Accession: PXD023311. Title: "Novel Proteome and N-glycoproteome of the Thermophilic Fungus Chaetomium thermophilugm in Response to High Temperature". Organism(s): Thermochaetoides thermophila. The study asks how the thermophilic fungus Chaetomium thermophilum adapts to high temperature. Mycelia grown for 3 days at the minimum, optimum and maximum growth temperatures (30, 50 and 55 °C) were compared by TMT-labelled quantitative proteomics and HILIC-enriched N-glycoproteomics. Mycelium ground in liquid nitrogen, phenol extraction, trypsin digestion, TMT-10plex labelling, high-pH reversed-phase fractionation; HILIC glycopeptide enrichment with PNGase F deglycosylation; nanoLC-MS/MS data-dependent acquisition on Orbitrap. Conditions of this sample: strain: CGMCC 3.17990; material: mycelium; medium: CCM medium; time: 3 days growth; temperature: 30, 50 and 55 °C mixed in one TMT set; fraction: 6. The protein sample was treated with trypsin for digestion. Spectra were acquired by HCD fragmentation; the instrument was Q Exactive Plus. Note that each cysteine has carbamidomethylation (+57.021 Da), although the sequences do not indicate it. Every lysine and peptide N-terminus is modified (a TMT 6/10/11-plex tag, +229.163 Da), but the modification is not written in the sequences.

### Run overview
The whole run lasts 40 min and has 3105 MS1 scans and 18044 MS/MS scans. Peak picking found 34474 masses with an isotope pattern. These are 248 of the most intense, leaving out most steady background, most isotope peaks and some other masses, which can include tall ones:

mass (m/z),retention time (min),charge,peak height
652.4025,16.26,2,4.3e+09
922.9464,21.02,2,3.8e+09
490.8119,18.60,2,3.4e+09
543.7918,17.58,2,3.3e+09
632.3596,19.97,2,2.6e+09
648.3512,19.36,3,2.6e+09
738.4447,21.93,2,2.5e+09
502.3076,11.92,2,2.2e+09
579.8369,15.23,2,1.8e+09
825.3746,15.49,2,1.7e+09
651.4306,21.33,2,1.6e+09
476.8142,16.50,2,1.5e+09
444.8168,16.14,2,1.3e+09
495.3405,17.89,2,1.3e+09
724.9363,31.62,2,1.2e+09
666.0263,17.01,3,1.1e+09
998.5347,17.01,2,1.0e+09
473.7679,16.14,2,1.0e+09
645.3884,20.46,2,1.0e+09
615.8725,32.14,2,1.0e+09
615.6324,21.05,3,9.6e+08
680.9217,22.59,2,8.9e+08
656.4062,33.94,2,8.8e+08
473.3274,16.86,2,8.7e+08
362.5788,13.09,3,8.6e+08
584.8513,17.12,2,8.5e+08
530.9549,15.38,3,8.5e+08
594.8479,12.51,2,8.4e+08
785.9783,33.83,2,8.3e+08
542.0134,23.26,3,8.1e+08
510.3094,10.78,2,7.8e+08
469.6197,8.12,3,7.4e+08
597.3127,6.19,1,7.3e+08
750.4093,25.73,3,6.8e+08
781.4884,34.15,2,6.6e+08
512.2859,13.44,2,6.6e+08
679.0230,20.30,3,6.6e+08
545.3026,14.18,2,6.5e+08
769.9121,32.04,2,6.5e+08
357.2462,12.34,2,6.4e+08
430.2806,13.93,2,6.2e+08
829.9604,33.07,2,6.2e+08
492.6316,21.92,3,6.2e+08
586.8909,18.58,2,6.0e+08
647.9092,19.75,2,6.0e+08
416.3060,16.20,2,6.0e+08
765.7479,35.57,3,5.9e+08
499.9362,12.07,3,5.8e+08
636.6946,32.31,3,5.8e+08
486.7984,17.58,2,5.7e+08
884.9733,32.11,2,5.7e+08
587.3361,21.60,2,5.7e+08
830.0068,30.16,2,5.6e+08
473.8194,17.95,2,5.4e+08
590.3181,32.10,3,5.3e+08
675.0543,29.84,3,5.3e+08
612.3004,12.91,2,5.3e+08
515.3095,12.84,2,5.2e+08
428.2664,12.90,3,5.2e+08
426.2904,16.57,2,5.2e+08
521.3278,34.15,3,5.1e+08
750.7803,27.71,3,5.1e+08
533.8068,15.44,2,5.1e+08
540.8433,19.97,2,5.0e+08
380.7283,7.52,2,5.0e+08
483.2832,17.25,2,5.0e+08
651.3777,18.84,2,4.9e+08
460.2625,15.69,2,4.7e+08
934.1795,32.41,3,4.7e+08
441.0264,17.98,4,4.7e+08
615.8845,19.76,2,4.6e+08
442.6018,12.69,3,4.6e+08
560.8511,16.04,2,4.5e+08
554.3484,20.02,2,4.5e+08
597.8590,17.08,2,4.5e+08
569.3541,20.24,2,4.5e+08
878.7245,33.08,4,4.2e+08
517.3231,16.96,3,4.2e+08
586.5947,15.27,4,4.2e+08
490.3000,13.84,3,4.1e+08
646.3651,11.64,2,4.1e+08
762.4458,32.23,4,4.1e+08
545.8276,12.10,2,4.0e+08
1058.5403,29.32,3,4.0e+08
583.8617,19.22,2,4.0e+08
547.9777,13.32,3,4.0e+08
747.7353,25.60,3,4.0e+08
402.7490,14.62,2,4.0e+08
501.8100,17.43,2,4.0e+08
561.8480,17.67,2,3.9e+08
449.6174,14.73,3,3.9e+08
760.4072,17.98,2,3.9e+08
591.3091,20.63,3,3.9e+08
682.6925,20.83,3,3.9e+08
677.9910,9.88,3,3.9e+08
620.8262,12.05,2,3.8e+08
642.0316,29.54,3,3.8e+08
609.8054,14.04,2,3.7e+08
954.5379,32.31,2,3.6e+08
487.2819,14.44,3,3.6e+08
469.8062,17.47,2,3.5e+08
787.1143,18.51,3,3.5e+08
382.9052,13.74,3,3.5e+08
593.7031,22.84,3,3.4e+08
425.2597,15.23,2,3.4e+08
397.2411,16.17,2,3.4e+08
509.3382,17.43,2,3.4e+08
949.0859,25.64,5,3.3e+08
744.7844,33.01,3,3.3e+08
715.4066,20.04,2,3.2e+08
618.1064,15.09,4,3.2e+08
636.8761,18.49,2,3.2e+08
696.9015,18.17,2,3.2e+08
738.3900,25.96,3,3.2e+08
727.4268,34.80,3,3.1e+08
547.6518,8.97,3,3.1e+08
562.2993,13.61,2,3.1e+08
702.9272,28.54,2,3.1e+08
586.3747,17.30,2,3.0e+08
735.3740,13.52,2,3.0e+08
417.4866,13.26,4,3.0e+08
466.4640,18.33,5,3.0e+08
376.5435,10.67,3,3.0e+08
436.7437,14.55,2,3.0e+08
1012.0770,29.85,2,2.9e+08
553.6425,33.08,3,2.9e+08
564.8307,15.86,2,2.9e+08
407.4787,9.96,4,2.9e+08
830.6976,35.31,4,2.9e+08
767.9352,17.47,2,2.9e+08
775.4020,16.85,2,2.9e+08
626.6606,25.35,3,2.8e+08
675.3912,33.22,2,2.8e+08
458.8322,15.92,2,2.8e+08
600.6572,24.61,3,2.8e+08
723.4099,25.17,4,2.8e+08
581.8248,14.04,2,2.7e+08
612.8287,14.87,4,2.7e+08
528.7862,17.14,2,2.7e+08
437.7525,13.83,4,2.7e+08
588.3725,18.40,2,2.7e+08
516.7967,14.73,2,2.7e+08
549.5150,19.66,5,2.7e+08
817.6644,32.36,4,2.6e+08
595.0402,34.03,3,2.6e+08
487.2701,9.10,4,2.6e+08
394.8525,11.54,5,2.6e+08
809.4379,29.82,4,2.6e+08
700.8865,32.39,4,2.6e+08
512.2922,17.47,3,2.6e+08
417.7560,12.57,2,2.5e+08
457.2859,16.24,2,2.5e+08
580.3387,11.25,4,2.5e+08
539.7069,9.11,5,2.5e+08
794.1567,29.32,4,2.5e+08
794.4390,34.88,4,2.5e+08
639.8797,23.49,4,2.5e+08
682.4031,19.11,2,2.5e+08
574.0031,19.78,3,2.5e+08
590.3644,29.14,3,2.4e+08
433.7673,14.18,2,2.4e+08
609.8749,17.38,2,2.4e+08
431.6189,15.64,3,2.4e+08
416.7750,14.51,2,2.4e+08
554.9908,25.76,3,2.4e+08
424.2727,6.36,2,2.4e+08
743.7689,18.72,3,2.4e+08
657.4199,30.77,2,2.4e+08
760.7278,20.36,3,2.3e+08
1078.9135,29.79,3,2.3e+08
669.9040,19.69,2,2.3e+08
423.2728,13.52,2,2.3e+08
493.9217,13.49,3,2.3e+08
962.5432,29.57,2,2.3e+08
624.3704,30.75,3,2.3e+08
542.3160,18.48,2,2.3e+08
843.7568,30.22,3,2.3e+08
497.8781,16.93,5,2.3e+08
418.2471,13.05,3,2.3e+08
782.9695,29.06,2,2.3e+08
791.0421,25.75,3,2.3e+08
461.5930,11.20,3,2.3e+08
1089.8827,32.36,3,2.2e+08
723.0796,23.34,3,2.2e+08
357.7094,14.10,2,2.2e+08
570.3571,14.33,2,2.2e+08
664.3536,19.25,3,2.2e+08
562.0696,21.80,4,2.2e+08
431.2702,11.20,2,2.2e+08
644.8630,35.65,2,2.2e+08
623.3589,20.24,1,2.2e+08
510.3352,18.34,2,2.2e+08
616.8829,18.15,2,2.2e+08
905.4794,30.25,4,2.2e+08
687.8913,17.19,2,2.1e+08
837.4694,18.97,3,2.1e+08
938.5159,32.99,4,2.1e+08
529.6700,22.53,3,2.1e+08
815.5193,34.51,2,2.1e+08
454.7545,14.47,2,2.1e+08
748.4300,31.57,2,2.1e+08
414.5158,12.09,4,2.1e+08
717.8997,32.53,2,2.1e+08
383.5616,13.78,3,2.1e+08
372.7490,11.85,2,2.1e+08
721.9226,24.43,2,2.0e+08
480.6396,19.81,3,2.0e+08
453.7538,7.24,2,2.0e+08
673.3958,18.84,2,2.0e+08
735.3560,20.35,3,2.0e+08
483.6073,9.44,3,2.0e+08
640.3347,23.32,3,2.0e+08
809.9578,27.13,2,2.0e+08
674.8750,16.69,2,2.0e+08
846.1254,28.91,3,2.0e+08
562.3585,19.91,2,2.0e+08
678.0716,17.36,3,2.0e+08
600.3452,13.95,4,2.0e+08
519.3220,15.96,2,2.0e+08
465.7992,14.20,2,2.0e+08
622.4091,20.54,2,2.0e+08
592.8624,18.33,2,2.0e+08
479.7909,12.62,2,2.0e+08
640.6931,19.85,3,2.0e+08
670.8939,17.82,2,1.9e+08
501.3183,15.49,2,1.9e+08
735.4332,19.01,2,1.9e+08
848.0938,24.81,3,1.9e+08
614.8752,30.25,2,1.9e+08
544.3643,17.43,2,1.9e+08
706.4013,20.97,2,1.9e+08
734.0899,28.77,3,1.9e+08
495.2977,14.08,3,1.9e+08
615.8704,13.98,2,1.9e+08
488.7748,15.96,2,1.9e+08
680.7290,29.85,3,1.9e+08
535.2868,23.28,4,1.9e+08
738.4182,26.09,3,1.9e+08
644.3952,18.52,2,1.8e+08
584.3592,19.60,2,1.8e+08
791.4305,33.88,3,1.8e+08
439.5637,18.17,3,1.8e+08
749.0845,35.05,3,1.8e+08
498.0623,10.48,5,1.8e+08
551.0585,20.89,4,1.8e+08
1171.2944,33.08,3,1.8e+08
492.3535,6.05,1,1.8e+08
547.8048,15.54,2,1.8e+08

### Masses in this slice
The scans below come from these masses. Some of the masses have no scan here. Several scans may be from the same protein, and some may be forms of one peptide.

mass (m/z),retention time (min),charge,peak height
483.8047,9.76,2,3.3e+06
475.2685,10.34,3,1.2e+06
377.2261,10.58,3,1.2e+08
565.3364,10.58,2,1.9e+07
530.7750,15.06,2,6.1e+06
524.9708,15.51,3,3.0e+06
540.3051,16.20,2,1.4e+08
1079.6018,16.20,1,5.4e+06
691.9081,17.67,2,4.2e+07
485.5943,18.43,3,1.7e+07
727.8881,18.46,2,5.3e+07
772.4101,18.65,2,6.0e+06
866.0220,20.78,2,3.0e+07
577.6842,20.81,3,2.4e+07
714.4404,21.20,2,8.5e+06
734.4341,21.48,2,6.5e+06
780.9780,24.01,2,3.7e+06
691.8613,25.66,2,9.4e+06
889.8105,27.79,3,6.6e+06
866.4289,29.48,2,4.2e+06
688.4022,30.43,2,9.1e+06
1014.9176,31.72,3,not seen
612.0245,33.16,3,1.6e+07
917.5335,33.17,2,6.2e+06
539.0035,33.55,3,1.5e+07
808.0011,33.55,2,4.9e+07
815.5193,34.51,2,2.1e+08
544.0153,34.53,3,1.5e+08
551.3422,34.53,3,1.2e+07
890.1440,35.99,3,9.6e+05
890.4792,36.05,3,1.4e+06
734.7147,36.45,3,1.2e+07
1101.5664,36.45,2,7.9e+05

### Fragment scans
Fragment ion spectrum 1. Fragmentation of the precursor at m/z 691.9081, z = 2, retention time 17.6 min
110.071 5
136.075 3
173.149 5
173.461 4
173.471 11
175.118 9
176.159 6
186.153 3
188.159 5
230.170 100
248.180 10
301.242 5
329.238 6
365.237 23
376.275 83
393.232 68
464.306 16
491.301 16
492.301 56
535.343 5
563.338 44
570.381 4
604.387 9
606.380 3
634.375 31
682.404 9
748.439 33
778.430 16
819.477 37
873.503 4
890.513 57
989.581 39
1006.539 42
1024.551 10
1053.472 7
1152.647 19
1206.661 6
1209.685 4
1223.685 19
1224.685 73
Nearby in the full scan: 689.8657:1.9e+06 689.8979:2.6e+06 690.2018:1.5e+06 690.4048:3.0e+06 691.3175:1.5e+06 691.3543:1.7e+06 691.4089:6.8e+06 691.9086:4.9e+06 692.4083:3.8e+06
Proposed sequence: YVAAGSLDK selected as M+1 [99%]
Annotated peaks: imm. Y 136.075, whole tag 230.170, a1 365.237, y1 376.275, b1 393.232, a2 464.306, y2 491.301, b2 492.301, a3 535.343, b3 563.338, y3 604.387, a4 606.380, b4 634.375, precursor-H2O(2+) 682.404, y5 748.439, b6 778.430, y6 819.477, b7-H2O 873.503, y7 890.513, y8 989.581, b8 1006.539

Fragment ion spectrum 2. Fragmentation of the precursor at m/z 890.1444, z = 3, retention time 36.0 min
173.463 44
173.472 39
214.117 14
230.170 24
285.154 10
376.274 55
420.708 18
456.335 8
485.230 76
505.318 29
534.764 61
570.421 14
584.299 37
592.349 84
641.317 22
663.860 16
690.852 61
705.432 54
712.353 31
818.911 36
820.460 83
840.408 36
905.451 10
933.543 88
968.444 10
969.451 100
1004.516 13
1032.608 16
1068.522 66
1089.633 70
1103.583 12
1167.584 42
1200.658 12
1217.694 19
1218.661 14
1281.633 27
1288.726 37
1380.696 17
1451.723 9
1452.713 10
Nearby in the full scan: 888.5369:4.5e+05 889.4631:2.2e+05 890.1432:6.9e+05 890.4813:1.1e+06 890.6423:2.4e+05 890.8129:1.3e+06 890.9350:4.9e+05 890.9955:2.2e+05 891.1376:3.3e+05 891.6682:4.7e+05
Proposed sequence: M[Oxidation]TYAQEVVNVAQGVLDISEK [99%]
Annotated peaks: internal VN 214.117, whole tag 230.170, internal NVA 285.154, y1 376.274, y2 505.318, y3 592.349, b3 641.317, y4 705.432, b4 712.353, y5 820.460, b5 840.408, b6-CH4SO 905.451, y6 933.543, b6 969.451, b7-CH4SO 1004.516, y7 1032.608, b7 1068.522, y8 1089.633, b8 1167.584, y9-NH3 1200.658, y9 1217.694, b9 1281.633, y10 1288.726, b10 1380.696

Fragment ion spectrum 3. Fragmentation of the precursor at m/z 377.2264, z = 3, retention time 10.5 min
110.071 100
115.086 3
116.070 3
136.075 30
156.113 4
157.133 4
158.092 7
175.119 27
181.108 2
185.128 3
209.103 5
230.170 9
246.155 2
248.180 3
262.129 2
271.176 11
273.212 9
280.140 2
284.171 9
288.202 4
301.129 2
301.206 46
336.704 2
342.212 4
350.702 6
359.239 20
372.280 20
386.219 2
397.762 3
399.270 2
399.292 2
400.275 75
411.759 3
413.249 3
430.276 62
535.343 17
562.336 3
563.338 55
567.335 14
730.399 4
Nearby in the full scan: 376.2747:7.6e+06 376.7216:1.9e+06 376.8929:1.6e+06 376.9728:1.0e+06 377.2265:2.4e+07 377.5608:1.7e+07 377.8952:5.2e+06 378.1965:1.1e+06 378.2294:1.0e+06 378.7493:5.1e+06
Proposed sequence: AVYHAALR [99%]
Annotated peaks: imm. H 110.071, imm. Y 136.075, internal AL-CO 157.133, y1-NH3 158.092, y1 175.119, internal HA-CO 181.108, internal AL 185.128, internal HA 209.103, whole tag 230.170, y2-NH3 271.176, a1 273.212, internal HAA 280.140, y5(2+) 284.171, y2 288.202, internal YH 301.129, b1 301.206, y3-NH3 342.212, b4(2+) 350.702, y3 359.239, a2 372.280, b5(2+) 386.219, b2 400.275, y4-NH3 413.249, y4 430.276, a3 535.343, b3 563.338, y5 567.335, y6 730.399

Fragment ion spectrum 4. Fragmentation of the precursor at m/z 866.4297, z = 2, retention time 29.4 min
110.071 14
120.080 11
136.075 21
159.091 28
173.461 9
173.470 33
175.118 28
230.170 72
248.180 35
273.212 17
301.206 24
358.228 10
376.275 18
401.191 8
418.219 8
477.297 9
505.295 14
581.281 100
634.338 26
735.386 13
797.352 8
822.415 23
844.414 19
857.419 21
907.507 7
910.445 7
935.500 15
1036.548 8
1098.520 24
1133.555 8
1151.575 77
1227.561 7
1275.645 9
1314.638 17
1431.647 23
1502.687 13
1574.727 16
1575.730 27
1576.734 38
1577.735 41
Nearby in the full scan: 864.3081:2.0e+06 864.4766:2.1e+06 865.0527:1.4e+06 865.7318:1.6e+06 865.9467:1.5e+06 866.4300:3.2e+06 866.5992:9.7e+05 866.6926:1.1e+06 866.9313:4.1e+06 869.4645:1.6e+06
Proposed sequence: AGFETSITDYWGR [99%]
Annotated peaks: imm. F 120.080, imm. Y 136.075, imm. W 159.091, y1 175.118, whole tag 230.170, a1 273.212, b1 301.206, b2 358.228, y3-NH3 401.191, y3 418.219, a3 477.297, b3 505.295, y4 581.281, b4 634.338, b5 735.386, y6 797.352, b6 822.415, precursor-H2O(2+) 857.419, a7 907.507, y7 910.445, b7 935.500, b8 1036.548, y9 1098.520, b9-H2O 1133.555, b9 1151.575, y10 1227.561, b10 1314.638, y12 1431.647

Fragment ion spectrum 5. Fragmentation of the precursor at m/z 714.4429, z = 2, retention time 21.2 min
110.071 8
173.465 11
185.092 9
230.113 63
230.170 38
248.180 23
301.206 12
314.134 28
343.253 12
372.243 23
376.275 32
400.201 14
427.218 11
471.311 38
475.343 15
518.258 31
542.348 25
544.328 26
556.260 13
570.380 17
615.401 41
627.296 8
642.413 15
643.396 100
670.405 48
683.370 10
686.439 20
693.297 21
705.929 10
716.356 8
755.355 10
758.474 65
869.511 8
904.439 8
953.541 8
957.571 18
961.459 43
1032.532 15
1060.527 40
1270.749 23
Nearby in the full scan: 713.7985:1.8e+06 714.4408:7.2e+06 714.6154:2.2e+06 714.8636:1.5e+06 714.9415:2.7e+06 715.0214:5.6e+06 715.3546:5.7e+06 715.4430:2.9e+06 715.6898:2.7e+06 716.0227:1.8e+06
Proposed sequence: AAVAQPWVK [99%]
Annotated peaks: whole tag 230.170, b1 301.206, b2 372.243, y1 376.275, b3 471.311, y2 475.343, b4 542.348, a5 642.413, b5 670.405, precursor-NH3(2+) 705.929, y4 758.474, y5-NH3 869.511, b7 953.541, y6 957.571

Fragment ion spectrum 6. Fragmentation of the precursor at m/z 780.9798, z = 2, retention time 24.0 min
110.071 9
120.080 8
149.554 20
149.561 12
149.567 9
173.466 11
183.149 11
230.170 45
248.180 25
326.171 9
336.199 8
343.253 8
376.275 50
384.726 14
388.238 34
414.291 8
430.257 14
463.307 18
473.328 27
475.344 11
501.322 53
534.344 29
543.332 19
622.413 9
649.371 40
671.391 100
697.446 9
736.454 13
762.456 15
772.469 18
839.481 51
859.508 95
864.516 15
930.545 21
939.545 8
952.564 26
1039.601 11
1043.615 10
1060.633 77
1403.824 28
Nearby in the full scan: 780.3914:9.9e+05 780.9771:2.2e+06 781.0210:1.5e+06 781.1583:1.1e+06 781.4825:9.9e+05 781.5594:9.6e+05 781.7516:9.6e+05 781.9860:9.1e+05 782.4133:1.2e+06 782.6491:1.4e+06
Proposed sequence: GTIPVQNFVK [99%]
Annotated peaks: imm. F 120.080, whole tag 230.170, y1 376.275, b2 388.238, a3 473.328, y2 475.344, b3 501.322, y3 622.413, b5 697.446, y4 736.454, precursor-NH3(2+) 772.469, y5 864.516, b7 939.545, y7-NH3 1043.615, y7 1060.633

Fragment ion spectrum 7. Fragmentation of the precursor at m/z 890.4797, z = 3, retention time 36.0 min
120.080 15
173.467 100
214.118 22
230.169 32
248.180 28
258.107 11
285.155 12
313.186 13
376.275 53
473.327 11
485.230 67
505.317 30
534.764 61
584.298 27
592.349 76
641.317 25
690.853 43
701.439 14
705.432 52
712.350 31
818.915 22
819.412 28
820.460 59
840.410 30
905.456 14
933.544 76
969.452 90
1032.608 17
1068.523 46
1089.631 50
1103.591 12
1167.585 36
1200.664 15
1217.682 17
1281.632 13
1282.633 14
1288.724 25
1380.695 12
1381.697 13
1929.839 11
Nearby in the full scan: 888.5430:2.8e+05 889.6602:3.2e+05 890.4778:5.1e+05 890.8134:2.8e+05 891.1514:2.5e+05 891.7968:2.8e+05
Proposed sequence: M[Oxidation]TYAQEVVNVAQGVLDISEK selected as M+1 [99%]
Annotated peaks: internal VN 214.118, whole tag 230.169, internal QE 258.107, internal NVA 285.155, internal VVN 313.186, y1 376.275, y2 505.317, y3 592.349, b3 641.317, y4 705.432, b4 712.350, y5 820.460, b5 840.410, b6-CH4SO 905.456, y6 933.544, b6 969.452, y7 1032.608, b7 1068.523, y8 1089.631, b8-CH4SO 1103.591, b8 1167.585, y9-NH3 1200.664, y9 1217.682, b9 1281.632, b9+i 1282.633, y10 1288.724, b10 1380.695, b10+i 1381.697

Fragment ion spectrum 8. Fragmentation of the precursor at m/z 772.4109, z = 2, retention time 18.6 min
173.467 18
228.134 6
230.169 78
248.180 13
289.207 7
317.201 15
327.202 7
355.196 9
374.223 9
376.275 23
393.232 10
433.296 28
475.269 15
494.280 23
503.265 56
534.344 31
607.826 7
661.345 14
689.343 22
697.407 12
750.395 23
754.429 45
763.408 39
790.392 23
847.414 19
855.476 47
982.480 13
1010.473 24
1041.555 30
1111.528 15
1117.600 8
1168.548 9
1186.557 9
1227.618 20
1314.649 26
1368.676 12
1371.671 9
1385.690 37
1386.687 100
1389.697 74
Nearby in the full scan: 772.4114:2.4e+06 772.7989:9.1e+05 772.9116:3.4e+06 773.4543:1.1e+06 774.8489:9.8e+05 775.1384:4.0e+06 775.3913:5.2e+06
Proposed sequence: SGEWTGYTGK [99%]
Annotated peaks: whole tag 230.169, a1 289.207, b1 317.201, b2 374.223, y1 376.275, y2 433.296, a3 475.269, b3 503.265, y3 534.344, a4 661.345, b4 689.343, y4 697.407, y5 754.429, precursor-H2O(2+) 763.408, b5 790.392, b6 847.414, y6 855.476, a7 982.480, b7 1010.473, y7 1041.555, b8 1111.528, b9 1168.548, y9 1227.618

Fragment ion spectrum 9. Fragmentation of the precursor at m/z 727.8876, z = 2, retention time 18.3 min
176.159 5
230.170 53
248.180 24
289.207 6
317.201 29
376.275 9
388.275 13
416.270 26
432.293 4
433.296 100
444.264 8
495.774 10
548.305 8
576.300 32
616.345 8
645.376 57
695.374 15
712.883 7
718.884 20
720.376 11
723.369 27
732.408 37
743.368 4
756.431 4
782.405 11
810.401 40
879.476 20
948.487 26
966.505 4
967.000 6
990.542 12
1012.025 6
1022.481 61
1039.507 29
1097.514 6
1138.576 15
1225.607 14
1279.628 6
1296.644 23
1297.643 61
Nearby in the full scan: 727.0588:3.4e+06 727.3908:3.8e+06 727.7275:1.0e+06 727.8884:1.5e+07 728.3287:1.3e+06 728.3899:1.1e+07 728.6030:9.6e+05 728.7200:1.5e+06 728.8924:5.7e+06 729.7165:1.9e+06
Proposed sequence: SVCFSPDGK [99%]
Annotated peaks: whole tag 230.170, a1 289.207, b1 317.201, y1 376.275, a2 388.275, b2 416.270, y2 433.296, a3 548.305, b3 576.300, y4 645.376, a4 695.374, precursor-H2O(2+) 718.884, b4 723.369, y5 732.408, a5 782.405, b5 810.401, y6 879.476, b7 1022.481, y7 1039.507, y8 1138.576

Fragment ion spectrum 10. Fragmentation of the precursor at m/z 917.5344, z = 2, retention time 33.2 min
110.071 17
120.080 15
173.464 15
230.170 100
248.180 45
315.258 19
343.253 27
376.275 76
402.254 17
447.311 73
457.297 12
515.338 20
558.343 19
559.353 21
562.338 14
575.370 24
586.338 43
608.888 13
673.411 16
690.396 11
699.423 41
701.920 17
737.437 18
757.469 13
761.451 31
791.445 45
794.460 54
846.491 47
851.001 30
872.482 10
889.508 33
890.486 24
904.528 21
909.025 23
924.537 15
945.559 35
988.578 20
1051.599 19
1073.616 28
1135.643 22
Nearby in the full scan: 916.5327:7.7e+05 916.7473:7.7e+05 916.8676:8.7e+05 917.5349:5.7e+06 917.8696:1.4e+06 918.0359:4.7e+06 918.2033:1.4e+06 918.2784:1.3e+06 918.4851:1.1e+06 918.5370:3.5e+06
Proposed sequence: INELFVQWQAK [99%]
Annotated peaks: imm. F 120.080, whole tag 230.170, a1 315.258, b1 343.253, y1 376.275, y2 447.311, b2 457.297, a3 558.343, y3 575.370, b3 586.338, b4 699.423, y4 761.451, b5 846.491, y5-NH3 872.482, y5 889.508, precursor-NH3(2+) 909.025, b6 945.559, y6 988.578, b7 1073.616, y7 1135.643

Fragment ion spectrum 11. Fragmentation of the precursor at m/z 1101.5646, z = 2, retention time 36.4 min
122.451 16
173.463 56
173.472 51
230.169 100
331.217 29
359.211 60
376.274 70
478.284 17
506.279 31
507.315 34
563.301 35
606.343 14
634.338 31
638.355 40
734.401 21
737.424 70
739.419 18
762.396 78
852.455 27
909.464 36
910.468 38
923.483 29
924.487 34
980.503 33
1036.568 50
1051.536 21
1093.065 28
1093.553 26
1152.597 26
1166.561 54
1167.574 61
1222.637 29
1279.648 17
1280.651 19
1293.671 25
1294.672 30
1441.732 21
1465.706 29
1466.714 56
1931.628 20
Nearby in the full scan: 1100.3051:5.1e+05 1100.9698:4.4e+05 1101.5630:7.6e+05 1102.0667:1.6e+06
Proposed sequence: EFGAQFAADIADVMMK [99%]
Annotated peaks: whole tag 230.169, a1 331.217, b1 359.211, y1 376.274, a2 478.284, b2 506.279, y2 507.315, b3 563.301, a4 606.343, b4 634.338, y3 638.355, a5 734.401, y4 737.424, b5 762.396, y5 852.455, b6 909.464, b6+i 910.468, y6 923.483, b7 980.503, y7 1036.568, b8 1051.536, b9 1166.561, b9+i 1167.574, y9 1222.637, b10 1279.648, b10+i 1280.651, y10 1293.671, y10+i 1294.672, b12 1465.706

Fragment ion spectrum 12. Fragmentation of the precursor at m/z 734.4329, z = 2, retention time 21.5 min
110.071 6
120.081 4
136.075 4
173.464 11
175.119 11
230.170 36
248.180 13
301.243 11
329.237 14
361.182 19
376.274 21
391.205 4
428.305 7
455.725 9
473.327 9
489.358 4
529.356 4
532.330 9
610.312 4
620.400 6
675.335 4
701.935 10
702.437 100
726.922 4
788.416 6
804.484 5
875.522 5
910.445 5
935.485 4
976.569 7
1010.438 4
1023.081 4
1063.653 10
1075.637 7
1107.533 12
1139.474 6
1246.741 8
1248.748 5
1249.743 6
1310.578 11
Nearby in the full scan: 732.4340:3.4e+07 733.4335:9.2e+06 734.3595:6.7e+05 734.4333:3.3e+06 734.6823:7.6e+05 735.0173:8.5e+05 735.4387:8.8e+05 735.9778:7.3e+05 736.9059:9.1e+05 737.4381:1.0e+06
Proposed sequence: VVTAM[Oxidation]TMLK [95%]
Annotated peaks: whole tag 230.170, a1 301.243, b1 329.237, y1 376.274, b2 428.305, y2 489.358, b3 529.356, y3 620.400, precursor-CH4SO(2+) 702.437, y5-CH4SO 804.484, y6-CH4SO 875.522, y7-CH4SO 976.569, y8-CH4SO 1075.637

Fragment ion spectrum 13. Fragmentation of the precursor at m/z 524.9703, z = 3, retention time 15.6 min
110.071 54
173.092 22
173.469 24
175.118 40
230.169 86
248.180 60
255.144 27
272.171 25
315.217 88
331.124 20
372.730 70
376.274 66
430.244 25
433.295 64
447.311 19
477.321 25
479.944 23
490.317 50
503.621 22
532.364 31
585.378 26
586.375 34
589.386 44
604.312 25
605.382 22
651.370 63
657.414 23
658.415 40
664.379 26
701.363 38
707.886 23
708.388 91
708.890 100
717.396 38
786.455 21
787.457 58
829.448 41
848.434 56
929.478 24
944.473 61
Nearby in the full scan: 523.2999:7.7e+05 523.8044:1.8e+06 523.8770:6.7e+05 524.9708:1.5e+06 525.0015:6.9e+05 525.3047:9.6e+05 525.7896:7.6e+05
Proposed sequence: LLEEDDKPR [99%]
Annotated peaks: y1 175.118, whole tag 230.169, y2-NH3 255.144, y2 272.171, y3(2+) 315.217, y4(2+) 372.730, y5(2+) 430.244, b3 585.378, b7(2+) 651.370, b5 829.448, b6 944.473

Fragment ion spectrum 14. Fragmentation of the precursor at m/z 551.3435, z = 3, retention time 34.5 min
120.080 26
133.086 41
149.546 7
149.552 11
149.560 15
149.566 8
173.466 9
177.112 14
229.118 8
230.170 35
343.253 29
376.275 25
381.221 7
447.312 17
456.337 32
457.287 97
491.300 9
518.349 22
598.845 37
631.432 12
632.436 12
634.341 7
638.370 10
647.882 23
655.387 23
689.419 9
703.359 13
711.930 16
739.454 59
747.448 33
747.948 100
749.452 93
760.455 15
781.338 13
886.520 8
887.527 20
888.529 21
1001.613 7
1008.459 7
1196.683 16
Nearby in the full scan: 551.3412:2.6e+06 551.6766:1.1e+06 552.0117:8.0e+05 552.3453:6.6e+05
Proposed sequence: unassigned

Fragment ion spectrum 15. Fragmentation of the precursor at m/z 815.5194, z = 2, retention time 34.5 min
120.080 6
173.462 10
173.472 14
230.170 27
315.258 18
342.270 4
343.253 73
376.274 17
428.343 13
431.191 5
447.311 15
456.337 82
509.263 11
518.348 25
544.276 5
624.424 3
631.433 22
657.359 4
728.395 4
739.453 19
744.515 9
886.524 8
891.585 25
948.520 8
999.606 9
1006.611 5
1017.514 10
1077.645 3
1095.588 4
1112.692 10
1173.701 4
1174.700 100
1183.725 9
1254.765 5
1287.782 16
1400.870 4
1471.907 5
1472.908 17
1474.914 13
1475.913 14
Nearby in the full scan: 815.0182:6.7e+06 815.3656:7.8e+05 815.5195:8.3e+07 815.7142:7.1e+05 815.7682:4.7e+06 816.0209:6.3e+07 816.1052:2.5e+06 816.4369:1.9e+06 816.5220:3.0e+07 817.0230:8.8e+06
Proposed sequence: LIPADFILAAK [99%]
Annotated peaks: imm. F 120.080, whole tag 230.170, a1 315.258, b1 343.253, y1 376.274, a2 428.343, internal PADF 431.191, y2 447.311, b2 456.337, y3 518.348, internal PADFI 544.276, b4 624.424, y4 631.433, internal PADFIL 657.359, b5 739.453, y5 744.515, b6 886.524, y6 891.585, b7 999.606, y7 1006.611, y8 1077.645, b8 1112.692, y9 1174.700, b9 1183.725, b10 1254.765, y10 1287.782

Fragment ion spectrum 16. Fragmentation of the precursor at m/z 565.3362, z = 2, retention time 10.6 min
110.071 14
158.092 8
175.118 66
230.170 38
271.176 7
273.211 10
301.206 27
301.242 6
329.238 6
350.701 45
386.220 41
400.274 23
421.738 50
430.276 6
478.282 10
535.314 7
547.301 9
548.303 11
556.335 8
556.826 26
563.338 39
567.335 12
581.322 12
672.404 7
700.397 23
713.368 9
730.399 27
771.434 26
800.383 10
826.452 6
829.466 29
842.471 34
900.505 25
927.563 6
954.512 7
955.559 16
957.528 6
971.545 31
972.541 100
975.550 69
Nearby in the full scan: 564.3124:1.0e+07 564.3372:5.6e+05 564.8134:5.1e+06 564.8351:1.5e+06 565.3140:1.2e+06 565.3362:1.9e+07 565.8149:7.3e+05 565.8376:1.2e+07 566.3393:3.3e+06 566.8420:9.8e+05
Same neutral mass as scan 3, at another charge and at about the same time. Shared peaks include that scan's b2, b3, b4(2+), b5(2+), y1, y4, y5 and y6.
Proposed sequence: AVYHAALR [99%]
Annotated peaks: imm. H 110.071, y1-NH3 158.092, y1 175.118, whole tag 230.170, y2-NH3 271.176, a1 273.211, b1 301.206, b4(2+) 350.701, b5(2+) 386.220, b2 400.274, b6(2+) 421.738, y4 430.276, b7(2+) 478.282, precursor-H2O(2+) 556.335, precursor-NH3(2+) 556.826, b3 563.338, y5 567.335, a4 672.404, b4 700.397, y6-NH3 713.368, y6 730.399, b5 771.434, y7 829.466, b6 842.471, a7 927.563, b7 955.559

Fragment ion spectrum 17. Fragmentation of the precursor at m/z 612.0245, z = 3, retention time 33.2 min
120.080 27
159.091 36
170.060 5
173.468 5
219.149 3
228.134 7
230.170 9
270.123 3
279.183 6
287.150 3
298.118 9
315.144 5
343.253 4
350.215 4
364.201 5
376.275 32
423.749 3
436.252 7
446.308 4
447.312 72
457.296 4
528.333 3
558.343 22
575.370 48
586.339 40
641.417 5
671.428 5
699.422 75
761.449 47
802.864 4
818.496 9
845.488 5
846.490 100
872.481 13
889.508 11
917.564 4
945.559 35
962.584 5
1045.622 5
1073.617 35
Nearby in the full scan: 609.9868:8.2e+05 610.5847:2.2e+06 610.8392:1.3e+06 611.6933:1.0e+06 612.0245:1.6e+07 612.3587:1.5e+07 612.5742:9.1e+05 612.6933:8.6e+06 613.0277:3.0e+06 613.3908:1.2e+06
Same neutral mass as scan 10, in a different charge state and at about the same time. Shared peaks include scan 10's b5, b6, b7, y1, y2, y3, y4 and y5.
Proposed sequence: INELFVQWQAK [99%]
Annotated peaks: imm. F 120.080, imm. W 159.091, internal VQ 228.134, whole tag 230.170, internal QW-CO 287.150, internal QW 315.144, b1 343.253, y1 376.275, y2 447.312, b2 457.296, a3 558.343, y3 575.370, b3 586.339, a4 671.428, b4 699.422, y4 761.449, a5 818.496, b5 846.490, y5-NH3 872.481, y5 889.508, a6 917.564, b6 945.559, a7 1045.622, b7 1073.617

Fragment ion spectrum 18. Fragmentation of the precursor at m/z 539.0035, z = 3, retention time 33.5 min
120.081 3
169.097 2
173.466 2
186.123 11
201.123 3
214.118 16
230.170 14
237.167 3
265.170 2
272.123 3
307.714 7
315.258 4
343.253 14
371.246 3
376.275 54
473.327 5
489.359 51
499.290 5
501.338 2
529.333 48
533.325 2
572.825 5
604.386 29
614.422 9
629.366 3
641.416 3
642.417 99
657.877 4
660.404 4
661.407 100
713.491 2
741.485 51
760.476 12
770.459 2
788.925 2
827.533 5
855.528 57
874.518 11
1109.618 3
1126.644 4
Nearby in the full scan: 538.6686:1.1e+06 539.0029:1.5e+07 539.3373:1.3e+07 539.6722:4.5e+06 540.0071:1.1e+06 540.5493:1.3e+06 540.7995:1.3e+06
Proposed sequence: IWIVNVGDLK [99%]
Annotated peaks: internal VN-CO 186.123, internal VN 214.118, whole tag 230.170, internal VGD 272.123, a1 315.258, b1 343.253, y1 376.275, y2 489.359, a2 501.338, b2 529.333, precursor-NH3(3+) 533.325, y3 604.386, a3 614.422, b3 642.417, y4 661.407, a4 713.491, b4 741.485, y5 760.476, a5 827.533, b5 855.528, y6 874.518, b8-NH3 1109.618, b8 1126.644

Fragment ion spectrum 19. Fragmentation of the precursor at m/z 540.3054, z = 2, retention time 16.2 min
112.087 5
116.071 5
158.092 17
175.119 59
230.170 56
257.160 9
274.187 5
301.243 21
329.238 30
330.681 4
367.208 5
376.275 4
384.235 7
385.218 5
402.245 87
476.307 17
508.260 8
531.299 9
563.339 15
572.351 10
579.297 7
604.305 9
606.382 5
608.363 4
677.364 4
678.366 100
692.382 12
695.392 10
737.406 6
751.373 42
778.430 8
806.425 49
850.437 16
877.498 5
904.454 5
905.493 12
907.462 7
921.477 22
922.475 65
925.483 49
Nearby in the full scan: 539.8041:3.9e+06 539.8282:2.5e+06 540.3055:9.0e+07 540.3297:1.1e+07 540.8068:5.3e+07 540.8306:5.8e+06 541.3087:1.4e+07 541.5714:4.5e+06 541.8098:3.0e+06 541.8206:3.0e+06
Proposed sequence: VFSDQVR [99%]
Annotated peaks: imm. R-NH3 112.087, y1-NH3 158.092, y1 175.119, whole tag 230.170, y2-NH3 257.160, y2 274.187, a1 301.243, b1 329.238, y3-H2O 384.235, y3-NH3 385.218, y3 402.245, b2 476.307, precursor-H2O(2+) 531.299, b3 563.339, y5 604.305, b4 678.366, y6 751.373, a5 778.430, b5 806.425, a6 877.498, b6 905.493

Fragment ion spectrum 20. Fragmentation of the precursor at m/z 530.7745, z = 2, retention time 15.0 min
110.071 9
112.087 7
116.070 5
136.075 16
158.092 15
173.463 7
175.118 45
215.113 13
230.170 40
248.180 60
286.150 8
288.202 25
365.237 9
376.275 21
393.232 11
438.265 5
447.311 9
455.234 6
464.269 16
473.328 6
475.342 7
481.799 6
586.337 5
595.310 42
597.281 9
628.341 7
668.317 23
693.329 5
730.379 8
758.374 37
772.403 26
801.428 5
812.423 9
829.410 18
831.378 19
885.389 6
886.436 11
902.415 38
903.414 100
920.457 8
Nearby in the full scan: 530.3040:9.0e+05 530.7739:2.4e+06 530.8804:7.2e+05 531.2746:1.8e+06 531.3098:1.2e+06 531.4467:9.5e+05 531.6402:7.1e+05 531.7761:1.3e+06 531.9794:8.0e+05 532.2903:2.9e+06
Proposed sequence: YAMYAGR [99%]
Annotated peaks: imm. R-NH3 112.087, imm. Y 136.075, y1-NH3 158.092, y1 175.118, y2-NH3 215.113, whole tag 230.170, y3-NH3 286.150, a1 365.237, b1 393.232, b2 464.269, b3 595.310, y5 597.281, y6 668.317, a4 730.379, b4 758.374, b5 829.410, b6 886.436

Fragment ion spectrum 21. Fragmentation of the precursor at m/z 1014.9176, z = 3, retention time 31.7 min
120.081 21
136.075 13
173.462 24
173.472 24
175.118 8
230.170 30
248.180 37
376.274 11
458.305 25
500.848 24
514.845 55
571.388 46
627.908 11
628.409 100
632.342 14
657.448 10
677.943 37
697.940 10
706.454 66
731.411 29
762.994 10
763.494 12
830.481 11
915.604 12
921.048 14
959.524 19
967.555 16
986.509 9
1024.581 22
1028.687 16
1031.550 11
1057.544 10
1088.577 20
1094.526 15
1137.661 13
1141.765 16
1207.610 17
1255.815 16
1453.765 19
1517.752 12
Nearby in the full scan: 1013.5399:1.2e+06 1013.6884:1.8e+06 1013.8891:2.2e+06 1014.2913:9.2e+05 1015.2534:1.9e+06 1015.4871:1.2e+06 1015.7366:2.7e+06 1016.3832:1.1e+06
Proposed sequence: KLTNIINVGIGGSDLGPVM[Oxidation]VTEALR selected as M+1 [90%]
Annotated peaks: y1 175.118, whole tag 230.170, b4(2+) 458.305, b5(2+) 514.845, b6(2+) 571.388, b7(2+) 628.409, b8(2+) 677.943, b9-NH3(2+) 697.940, b9(2+) 706.454, b10(2+) 762.994, b10(2+)+i 763.494, b4 915.604, b14(2+) 921.048, y9-CH4SO 967.555, y10-CH4SO 1024.581, b5 1028.687, y9 1031.550, y10 1088.577, y11-CH4SO 1137.661, b6 1141.765, b7 1255.815, y15-CH4SO 1453.765, y15 1517.752

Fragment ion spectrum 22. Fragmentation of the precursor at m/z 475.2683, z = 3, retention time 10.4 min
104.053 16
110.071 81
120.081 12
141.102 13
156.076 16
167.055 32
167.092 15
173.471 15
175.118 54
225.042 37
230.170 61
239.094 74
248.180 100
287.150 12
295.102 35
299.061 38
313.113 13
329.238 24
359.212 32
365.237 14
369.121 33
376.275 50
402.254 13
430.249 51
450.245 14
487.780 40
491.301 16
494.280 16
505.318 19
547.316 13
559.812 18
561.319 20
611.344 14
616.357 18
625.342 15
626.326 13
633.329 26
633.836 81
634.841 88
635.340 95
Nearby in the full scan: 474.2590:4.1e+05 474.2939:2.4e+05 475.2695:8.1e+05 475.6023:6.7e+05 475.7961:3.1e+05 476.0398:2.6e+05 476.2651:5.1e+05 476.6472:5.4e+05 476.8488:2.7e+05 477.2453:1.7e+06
Proposed sequence: KEEEFQR [85%]
Annotated peaks: imm. F 120.081, y1 175.118, whole tag 230.170, y3 450.245, b4(2+) 487.780, b5(2+) 561.319, b6(2+) 625.342

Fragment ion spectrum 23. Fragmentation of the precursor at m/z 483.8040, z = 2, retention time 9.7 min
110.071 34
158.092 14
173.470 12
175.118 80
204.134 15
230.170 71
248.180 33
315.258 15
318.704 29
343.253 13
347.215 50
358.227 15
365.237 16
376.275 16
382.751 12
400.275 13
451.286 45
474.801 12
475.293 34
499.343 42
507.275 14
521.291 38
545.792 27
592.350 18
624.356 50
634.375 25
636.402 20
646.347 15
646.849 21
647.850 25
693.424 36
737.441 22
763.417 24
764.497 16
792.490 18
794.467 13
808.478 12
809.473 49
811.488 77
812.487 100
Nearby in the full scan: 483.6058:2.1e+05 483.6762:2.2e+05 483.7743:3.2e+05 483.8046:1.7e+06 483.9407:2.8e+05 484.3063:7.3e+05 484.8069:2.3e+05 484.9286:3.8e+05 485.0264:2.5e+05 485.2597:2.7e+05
Proposed sequence: IGVHGVR [99%]
Annotated peaks: imm. H 110.071, y1-NH3 158.092, y1 175.118, whole tag 230.170, a1 315.258, b4(2+) 318.704, b1 343.253, b5(2+) 347.215, b2 400.275, precursor-H2O(2+) 474.801, precursor-NH3(2+) 475.293, b3 499.343, y6 624.356, b4 636.402, b5 693.424, a6 764.497, b6 792.490

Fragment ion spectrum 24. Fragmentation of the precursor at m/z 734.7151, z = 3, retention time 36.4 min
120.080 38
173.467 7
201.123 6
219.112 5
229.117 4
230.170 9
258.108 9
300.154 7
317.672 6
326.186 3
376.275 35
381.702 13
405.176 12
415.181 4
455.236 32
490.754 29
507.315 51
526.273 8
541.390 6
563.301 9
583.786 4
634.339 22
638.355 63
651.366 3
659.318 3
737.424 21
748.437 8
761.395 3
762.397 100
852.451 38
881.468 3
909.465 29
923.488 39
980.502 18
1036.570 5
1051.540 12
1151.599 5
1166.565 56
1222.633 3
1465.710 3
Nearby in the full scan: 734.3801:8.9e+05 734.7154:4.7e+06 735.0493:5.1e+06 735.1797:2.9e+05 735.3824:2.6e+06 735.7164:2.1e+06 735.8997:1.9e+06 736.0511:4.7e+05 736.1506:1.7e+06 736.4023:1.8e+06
Same neutral mass as scan 11, at another charge and at about the same time. Recurring here: that scan's y1, y2, y3, y4, y5, y6, y7 and y9.
Proposed sequence: EFGAQFAADIADVMMK [99%]
Annotated peaks: imm. F 120.080, internal DI-CO 201.123, internal FA 219.112, internal DI 229.117, whole tag 230.170, internal AAD 258.108, internal ADI 300.154, y1 376.275, internal FAAD 405.176, internal DIAD 415.181, y2 507.315, b3 563.301, b4 634.339, y3 638.355, y4 737.424, b5 762.397, y5 852.451, a6 881.468, b6 909.465, y6 923.488, b7 980.502, y7 1036.570, b8 1051.540, y8 1151.599, b9 1166.565, y9 1222.633, b12 1465.710

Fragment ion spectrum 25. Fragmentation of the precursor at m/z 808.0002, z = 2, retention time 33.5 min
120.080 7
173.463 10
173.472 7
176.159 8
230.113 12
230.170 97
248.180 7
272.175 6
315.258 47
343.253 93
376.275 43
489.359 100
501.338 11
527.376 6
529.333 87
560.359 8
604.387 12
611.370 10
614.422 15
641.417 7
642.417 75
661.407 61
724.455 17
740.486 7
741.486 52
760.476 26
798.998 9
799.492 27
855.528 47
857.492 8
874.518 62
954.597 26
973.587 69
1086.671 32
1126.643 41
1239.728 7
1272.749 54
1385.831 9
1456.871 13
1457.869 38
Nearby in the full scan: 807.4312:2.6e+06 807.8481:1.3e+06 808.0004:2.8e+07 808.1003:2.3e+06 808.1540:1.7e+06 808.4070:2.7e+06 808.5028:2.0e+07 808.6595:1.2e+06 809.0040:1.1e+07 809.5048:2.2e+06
The same neutral mass as scan 18, in a different charge state and at about the same time. Shared peaks include that scan's b5, b8, y1, y2, y3, y4, y5 and y6.
Proposed sequence: IWIVNVGDLK [99%]
Annotated peaks: whole tag 230.170, a1 315.258, b1 343.253, y1 376.275, y2 489.359, a2 501.338, b2 529.333, y3 604.387, a3 614.422, b3 642.417, y4 661.407, b4 741.486, y5 760.476, precursor-H2O(2+) 798.998, precursor-NH3(2+) 799.492, b5 855.528, y6-NH3 857.492, y6 874.518, b6 954.597, y7 973.587, y8 1086.671, b8 1126.643, b9 1239.728, y9 1272.749

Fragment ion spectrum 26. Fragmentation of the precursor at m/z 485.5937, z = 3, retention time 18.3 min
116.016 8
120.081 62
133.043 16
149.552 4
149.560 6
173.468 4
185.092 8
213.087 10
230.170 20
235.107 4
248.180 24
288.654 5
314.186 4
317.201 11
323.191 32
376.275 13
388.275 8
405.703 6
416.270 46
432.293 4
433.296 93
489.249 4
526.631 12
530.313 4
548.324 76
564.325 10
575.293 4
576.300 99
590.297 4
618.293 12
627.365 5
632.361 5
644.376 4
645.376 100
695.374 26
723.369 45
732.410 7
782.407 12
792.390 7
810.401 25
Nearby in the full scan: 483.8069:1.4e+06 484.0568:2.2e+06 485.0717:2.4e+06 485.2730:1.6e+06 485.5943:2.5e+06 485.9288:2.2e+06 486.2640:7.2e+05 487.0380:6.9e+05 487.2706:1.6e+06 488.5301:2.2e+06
Same neutral mass as scan 9, at another charge and at about the same time. Shared peaks include scan 9's b2, b3, b4, b5, y1, y2, y4 and y5.
Proposed sequence: SVCFSPDGK [99%]
Annotated peaks: imm. F 120.081, imm. C(cam) 133.043, internal SP 185.092, internal PD 213.087, whole tag 230.170, internal FS 235.107, y4-H2O(2+) 314.186, b1 317.201, y4(2+) 323.191, y1 376.275, a2 388.275, b2 416.270, y2 433.296, y3-H2O 530.313, y3 548.324, b3 576.300, y4-H2O 627.365, y4 645.376, a4 695.374, b4 723.369, y5 732.410, a5 782.407, b5-H2O 792.390, b5 810.401

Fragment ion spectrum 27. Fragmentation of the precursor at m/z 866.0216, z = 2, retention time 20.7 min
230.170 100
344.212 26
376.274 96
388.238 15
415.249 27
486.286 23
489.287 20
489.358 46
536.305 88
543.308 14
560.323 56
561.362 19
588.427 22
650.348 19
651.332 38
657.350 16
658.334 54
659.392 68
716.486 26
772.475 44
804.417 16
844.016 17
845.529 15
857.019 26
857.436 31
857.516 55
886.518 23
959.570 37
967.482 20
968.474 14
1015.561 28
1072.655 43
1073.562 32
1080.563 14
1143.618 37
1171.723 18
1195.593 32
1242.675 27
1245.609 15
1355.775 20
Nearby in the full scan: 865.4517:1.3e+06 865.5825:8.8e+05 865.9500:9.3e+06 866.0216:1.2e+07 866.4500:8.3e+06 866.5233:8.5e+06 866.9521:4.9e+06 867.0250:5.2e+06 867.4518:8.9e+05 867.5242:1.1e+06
Proposed sequence: GTTAVLNEQVIK [99%]
Annotated peaks: whole tag 230.170, y1 376.274, b2 388.238, b3 489.287, y2 489.358, b4 560.323, y3 588.427, b5 659.392, y4 716.486, b6 772.475, y5 845.529, precursor-H2O(2+) 857.019, precursor-NH3(2+) 857.516, b7 886.518, y6 959.570, b8 1015.561, y7 1072.655, b9 1143.618, y8 1171.723, b11 1355.775

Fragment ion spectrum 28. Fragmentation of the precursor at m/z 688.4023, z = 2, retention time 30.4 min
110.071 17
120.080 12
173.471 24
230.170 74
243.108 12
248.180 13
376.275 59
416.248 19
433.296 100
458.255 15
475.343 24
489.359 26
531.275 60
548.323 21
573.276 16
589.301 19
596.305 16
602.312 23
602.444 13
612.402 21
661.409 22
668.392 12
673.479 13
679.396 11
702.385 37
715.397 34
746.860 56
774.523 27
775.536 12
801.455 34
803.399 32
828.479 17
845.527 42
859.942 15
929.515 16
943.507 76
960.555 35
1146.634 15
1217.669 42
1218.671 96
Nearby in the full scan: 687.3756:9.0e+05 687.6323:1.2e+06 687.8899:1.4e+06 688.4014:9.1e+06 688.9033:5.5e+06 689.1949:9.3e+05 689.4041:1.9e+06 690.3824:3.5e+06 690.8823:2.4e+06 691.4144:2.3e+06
Proposed sequence: WDALLDGK [99%]
Annotated peaks: whole tag 230.170, y1 376.275, b1 416.248, y2 433.296, b2 531.275, y3 548.323, b3 602.312, y4 661.409, precursor-H2O(2+) 679.396, b4 715.397, b5 828.479, y6 845.527, b6 943.507, y7 960.555

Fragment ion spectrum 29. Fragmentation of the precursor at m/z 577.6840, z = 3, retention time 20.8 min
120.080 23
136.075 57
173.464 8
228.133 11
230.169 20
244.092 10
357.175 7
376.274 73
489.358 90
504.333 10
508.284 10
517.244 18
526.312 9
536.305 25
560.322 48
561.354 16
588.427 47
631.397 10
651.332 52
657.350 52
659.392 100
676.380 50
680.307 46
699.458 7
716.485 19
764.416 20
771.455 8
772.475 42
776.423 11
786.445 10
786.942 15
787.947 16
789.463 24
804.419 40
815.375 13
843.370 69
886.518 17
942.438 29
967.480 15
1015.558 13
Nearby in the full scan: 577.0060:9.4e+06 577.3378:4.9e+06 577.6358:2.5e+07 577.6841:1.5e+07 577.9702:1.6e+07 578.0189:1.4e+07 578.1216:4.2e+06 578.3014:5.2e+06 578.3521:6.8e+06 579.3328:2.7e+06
The same neutral mass as scan 27, in a different charge state and at about the same time. The peaks in common include scan 27's b5, b6, b7, b8, y1, y2, y3 and y4.
Proposed sequence: GTTAVLNEQVIK [99%]
Annotated peaks: whole tag 230.169, internal LNE 357.175, y1 376.274, y2 489.358, b4 560.322, y3 588.427, a5 631.397, b5 659.392, y4-NH3 699.458, y4 716.485, b6 772.475, b7 886.518, b8 1015.558

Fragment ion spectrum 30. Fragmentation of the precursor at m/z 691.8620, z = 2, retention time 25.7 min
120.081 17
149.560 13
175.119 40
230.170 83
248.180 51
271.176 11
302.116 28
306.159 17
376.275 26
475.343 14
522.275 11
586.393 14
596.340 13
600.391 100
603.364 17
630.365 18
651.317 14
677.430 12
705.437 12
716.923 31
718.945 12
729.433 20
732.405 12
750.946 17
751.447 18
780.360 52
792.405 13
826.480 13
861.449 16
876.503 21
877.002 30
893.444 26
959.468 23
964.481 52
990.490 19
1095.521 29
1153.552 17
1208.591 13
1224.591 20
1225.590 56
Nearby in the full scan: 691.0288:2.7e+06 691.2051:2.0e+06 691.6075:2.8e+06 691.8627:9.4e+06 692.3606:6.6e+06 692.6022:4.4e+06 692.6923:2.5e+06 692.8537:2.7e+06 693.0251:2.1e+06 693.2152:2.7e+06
Proposed sequence: YEEEIAMLR [99%]
Annotated peaks: y1 175.119, whole tag 230.170, y2-NH3 271.176, b2 522.275, y5 603.364, b3 651.317, y6 732.405, b4 780.360, y7 861.449, b5 893.444, b6 964.481, y8 990.490, b7 1095.521

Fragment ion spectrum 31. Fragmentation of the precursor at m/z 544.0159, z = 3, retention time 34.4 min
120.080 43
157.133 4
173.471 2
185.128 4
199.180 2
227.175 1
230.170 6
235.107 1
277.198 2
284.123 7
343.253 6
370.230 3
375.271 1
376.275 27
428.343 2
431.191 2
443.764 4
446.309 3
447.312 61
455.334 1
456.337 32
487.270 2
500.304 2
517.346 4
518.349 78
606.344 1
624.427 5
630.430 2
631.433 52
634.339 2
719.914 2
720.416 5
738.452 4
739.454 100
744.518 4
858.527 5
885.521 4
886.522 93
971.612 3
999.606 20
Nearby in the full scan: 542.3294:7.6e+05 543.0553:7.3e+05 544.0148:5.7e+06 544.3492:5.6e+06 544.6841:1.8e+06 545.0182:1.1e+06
Same neutral mass as scan 15, at another charge and at about the same time. Shared peaks include scan 15's b5, b6, b7, y1, y2, y3, y4 and y5.
Proposed sequence: LIPADFILAAK [99%]
Annotated peaks: imm. F 120.080, internal LA-CO 157.133, internal LA 185.128, internal IL-CO 199.180, internal IL 227.175, whole tag 230.170, internal PAD 284.123, b1 343.253, y1 376.275, a2 428.343, internal PADF 431.191, y2 447.312, b2 456.337, y3 518.349, b4 624.427, y4 631.433, b5 739.454, y5 744.518, a6 858.527, b6 886.522, a7 971.612, b7 999.606

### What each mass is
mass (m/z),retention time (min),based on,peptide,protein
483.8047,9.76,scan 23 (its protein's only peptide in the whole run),IGVHGVR,Uncharacterized protein (G0SHC5) (rests on one peptide)
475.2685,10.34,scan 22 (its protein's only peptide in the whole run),KEEEFQR,RNA helicase (G0SBQ7) (rests on one peptide)
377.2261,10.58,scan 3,AVYHAALR,Glucose-6-phosphate isomerase (G0S6P5)
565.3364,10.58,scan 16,AVYHAALR,Glucose-6-phosphate isomerase (G0S6P5)
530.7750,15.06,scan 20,YAMYAGR,Gylcosyl hydrolase 115 C-terminal domain-containing protein (G0S2R7)
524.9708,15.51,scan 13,LLEEDDKPR,FAD-dependent oxidoreductase 2 FAD-binding domain-containing protein (G0S3E1)
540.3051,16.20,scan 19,VFSDQVR,Glucose-6-phosphate isomerase (G0S6P5)
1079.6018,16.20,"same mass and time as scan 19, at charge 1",VFSDQVR,Glucose-6-phosphate isomerase (G0S6P5)
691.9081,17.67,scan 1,YVAAGSLDK selected as M+1,Putative transcriptional repressor protein (G0SHJ3)
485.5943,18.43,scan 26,SVCFSPDGK,Putative transcriptional repressor protein (G0SHJ3)
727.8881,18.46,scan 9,SVCFSPDGK,Putative transcriptional repressor protein (G0SHJ3)
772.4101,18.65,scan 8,SGEWTGYTGK,Glucose-6-phosphate isomerase (G0S6P5)
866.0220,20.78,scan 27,GTTAVLNEQVIK,proteasome endopeptidase complex (G0SBS7)
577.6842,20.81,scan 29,GTTAVLNEQVIK,proteasome endopeptidase complex (G0SBS7)
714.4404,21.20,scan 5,AAVAQPWVK,Gylcosyl hydrolase 115 C-terminal domain-containing protein (G0S2R7)
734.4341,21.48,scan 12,VVTAM[Oxidation]TMLK,proteasome endopeptidase complex (G0SBS7)
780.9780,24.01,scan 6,GTIPVQNFVK,FAD-dependent oxidoreductase 2 FAD-binding domain-containing protein (G0S3E1)
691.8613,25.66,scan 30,YEEEIAMLR,Putative transcriptional repressor protein (G0SHJ3)
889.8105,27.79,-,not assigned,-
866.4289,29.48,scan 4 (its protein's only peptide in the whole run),AGFETSITDYWGR,Lysophospholipase (G0SF37) (rests on one peptide)
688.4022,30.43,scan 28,WDALLDGK,Gylcosyl hydrolase 115 C-terminal domain-containing protein (G0S2R7)
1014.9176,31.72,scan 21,KLTNIINVGIGGSDLGPVM[Oxidation]VTEALR selected as M+1,Glucose-6-phosphate isomerase (G0S6P5)
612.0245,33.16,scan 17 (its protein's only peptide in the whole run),INELFVQWQAK,serine--tRNA ligase (G0RYP4) (rests on one peptide)
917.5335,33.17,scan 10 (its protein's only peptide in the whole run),INELFVQWQAK,serine--tRNA ligase (G0RYP4) (rests on one peptide)
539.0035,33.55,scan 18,IWIVNVGDLK,Gylcosyl hydrolase 115 C-terminal domain-containing protein (G0S2R7)
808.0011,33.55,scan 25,IWIVNVGDLK,Gylcosyl hydrolase 115 C-terminal domain-containing protein (G0S2R7)
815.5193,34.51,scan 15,LIPADFILAAK,Glucose-6-phosphate isomerase (G0S6P5)
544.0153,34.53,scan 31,LIPADFILAAK,Glucose-6-phosphate isomerase (G0S6P5)
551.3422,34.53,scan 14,not assigned,-
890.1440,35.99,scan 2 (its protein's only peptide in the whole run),M[Oxidation]TYAQEVVNVAQGVLDISEK,DUF155 domain-containing protein (G0S280) (rests on one peptide)
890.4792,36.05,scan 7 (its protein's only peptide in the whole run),M[Oxidation]TYAQEVVNVAQGVLDISEK selected as M+1,DUF155 domain-containing protein (G0S280) (rests on one peptide)
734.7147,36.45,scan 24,EFGAQFAADIADVMMK,Gylcosyl hydrolase 115 C-terminal domain-containing protein (G0S2R7)
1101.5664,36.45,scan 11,EFGAQFAADIADVMMK,Gylcosyl hydrolase 115 C-terminal domain-containing protein (G0S2R7)

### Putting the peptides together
- Scans 1, 9, 26 and 30: 3 peptides of Putative transcriptional repressor protein (CTHT_0070220, G0SHJ3, Chaetomium thermophilum). These scans cover residues 77-85, 365-373 and 457-465 of its 624 residues.
- Scans 3, 8, 15, 16, 19, 21 and 31: 5 peptides of Glucose-6-phosphate isomerase (CTHT_0035120, G0S6P5, Chaetomium thermophilum). These scans cover residues 105-112, 142-183 and 412-422 of its 562 residues.
- Scans 5, 11, 18, 20, 24, 25 and 28: 5 peptides of Gylcosyl hydrolase 115 C-terminal domain-containing protein (CTHT_0018210, G0S2R7, Chaetomium thermophilum). These scans cover residues 497-506, 541-563, 667-674 and 769-777 of its 1073 residues.
- Scans 6 and 13: 2 peptides of FAD-dependent oxidoreductase 2 FAD-binding domain-containing protein (CTHT_0020680, G0S3E1, Chaetomium thermophilum). These scans cover residues 197-205 and 388-397 of its 570 residues.
- Scans 12, 27 and 29: 2 peptides of proteasome endopeptidase complex (CTHT_0054640, G0SBS7, Chaetomium thermophilum). These scans cover residues 105-113 and 236-247 of its 272 residues.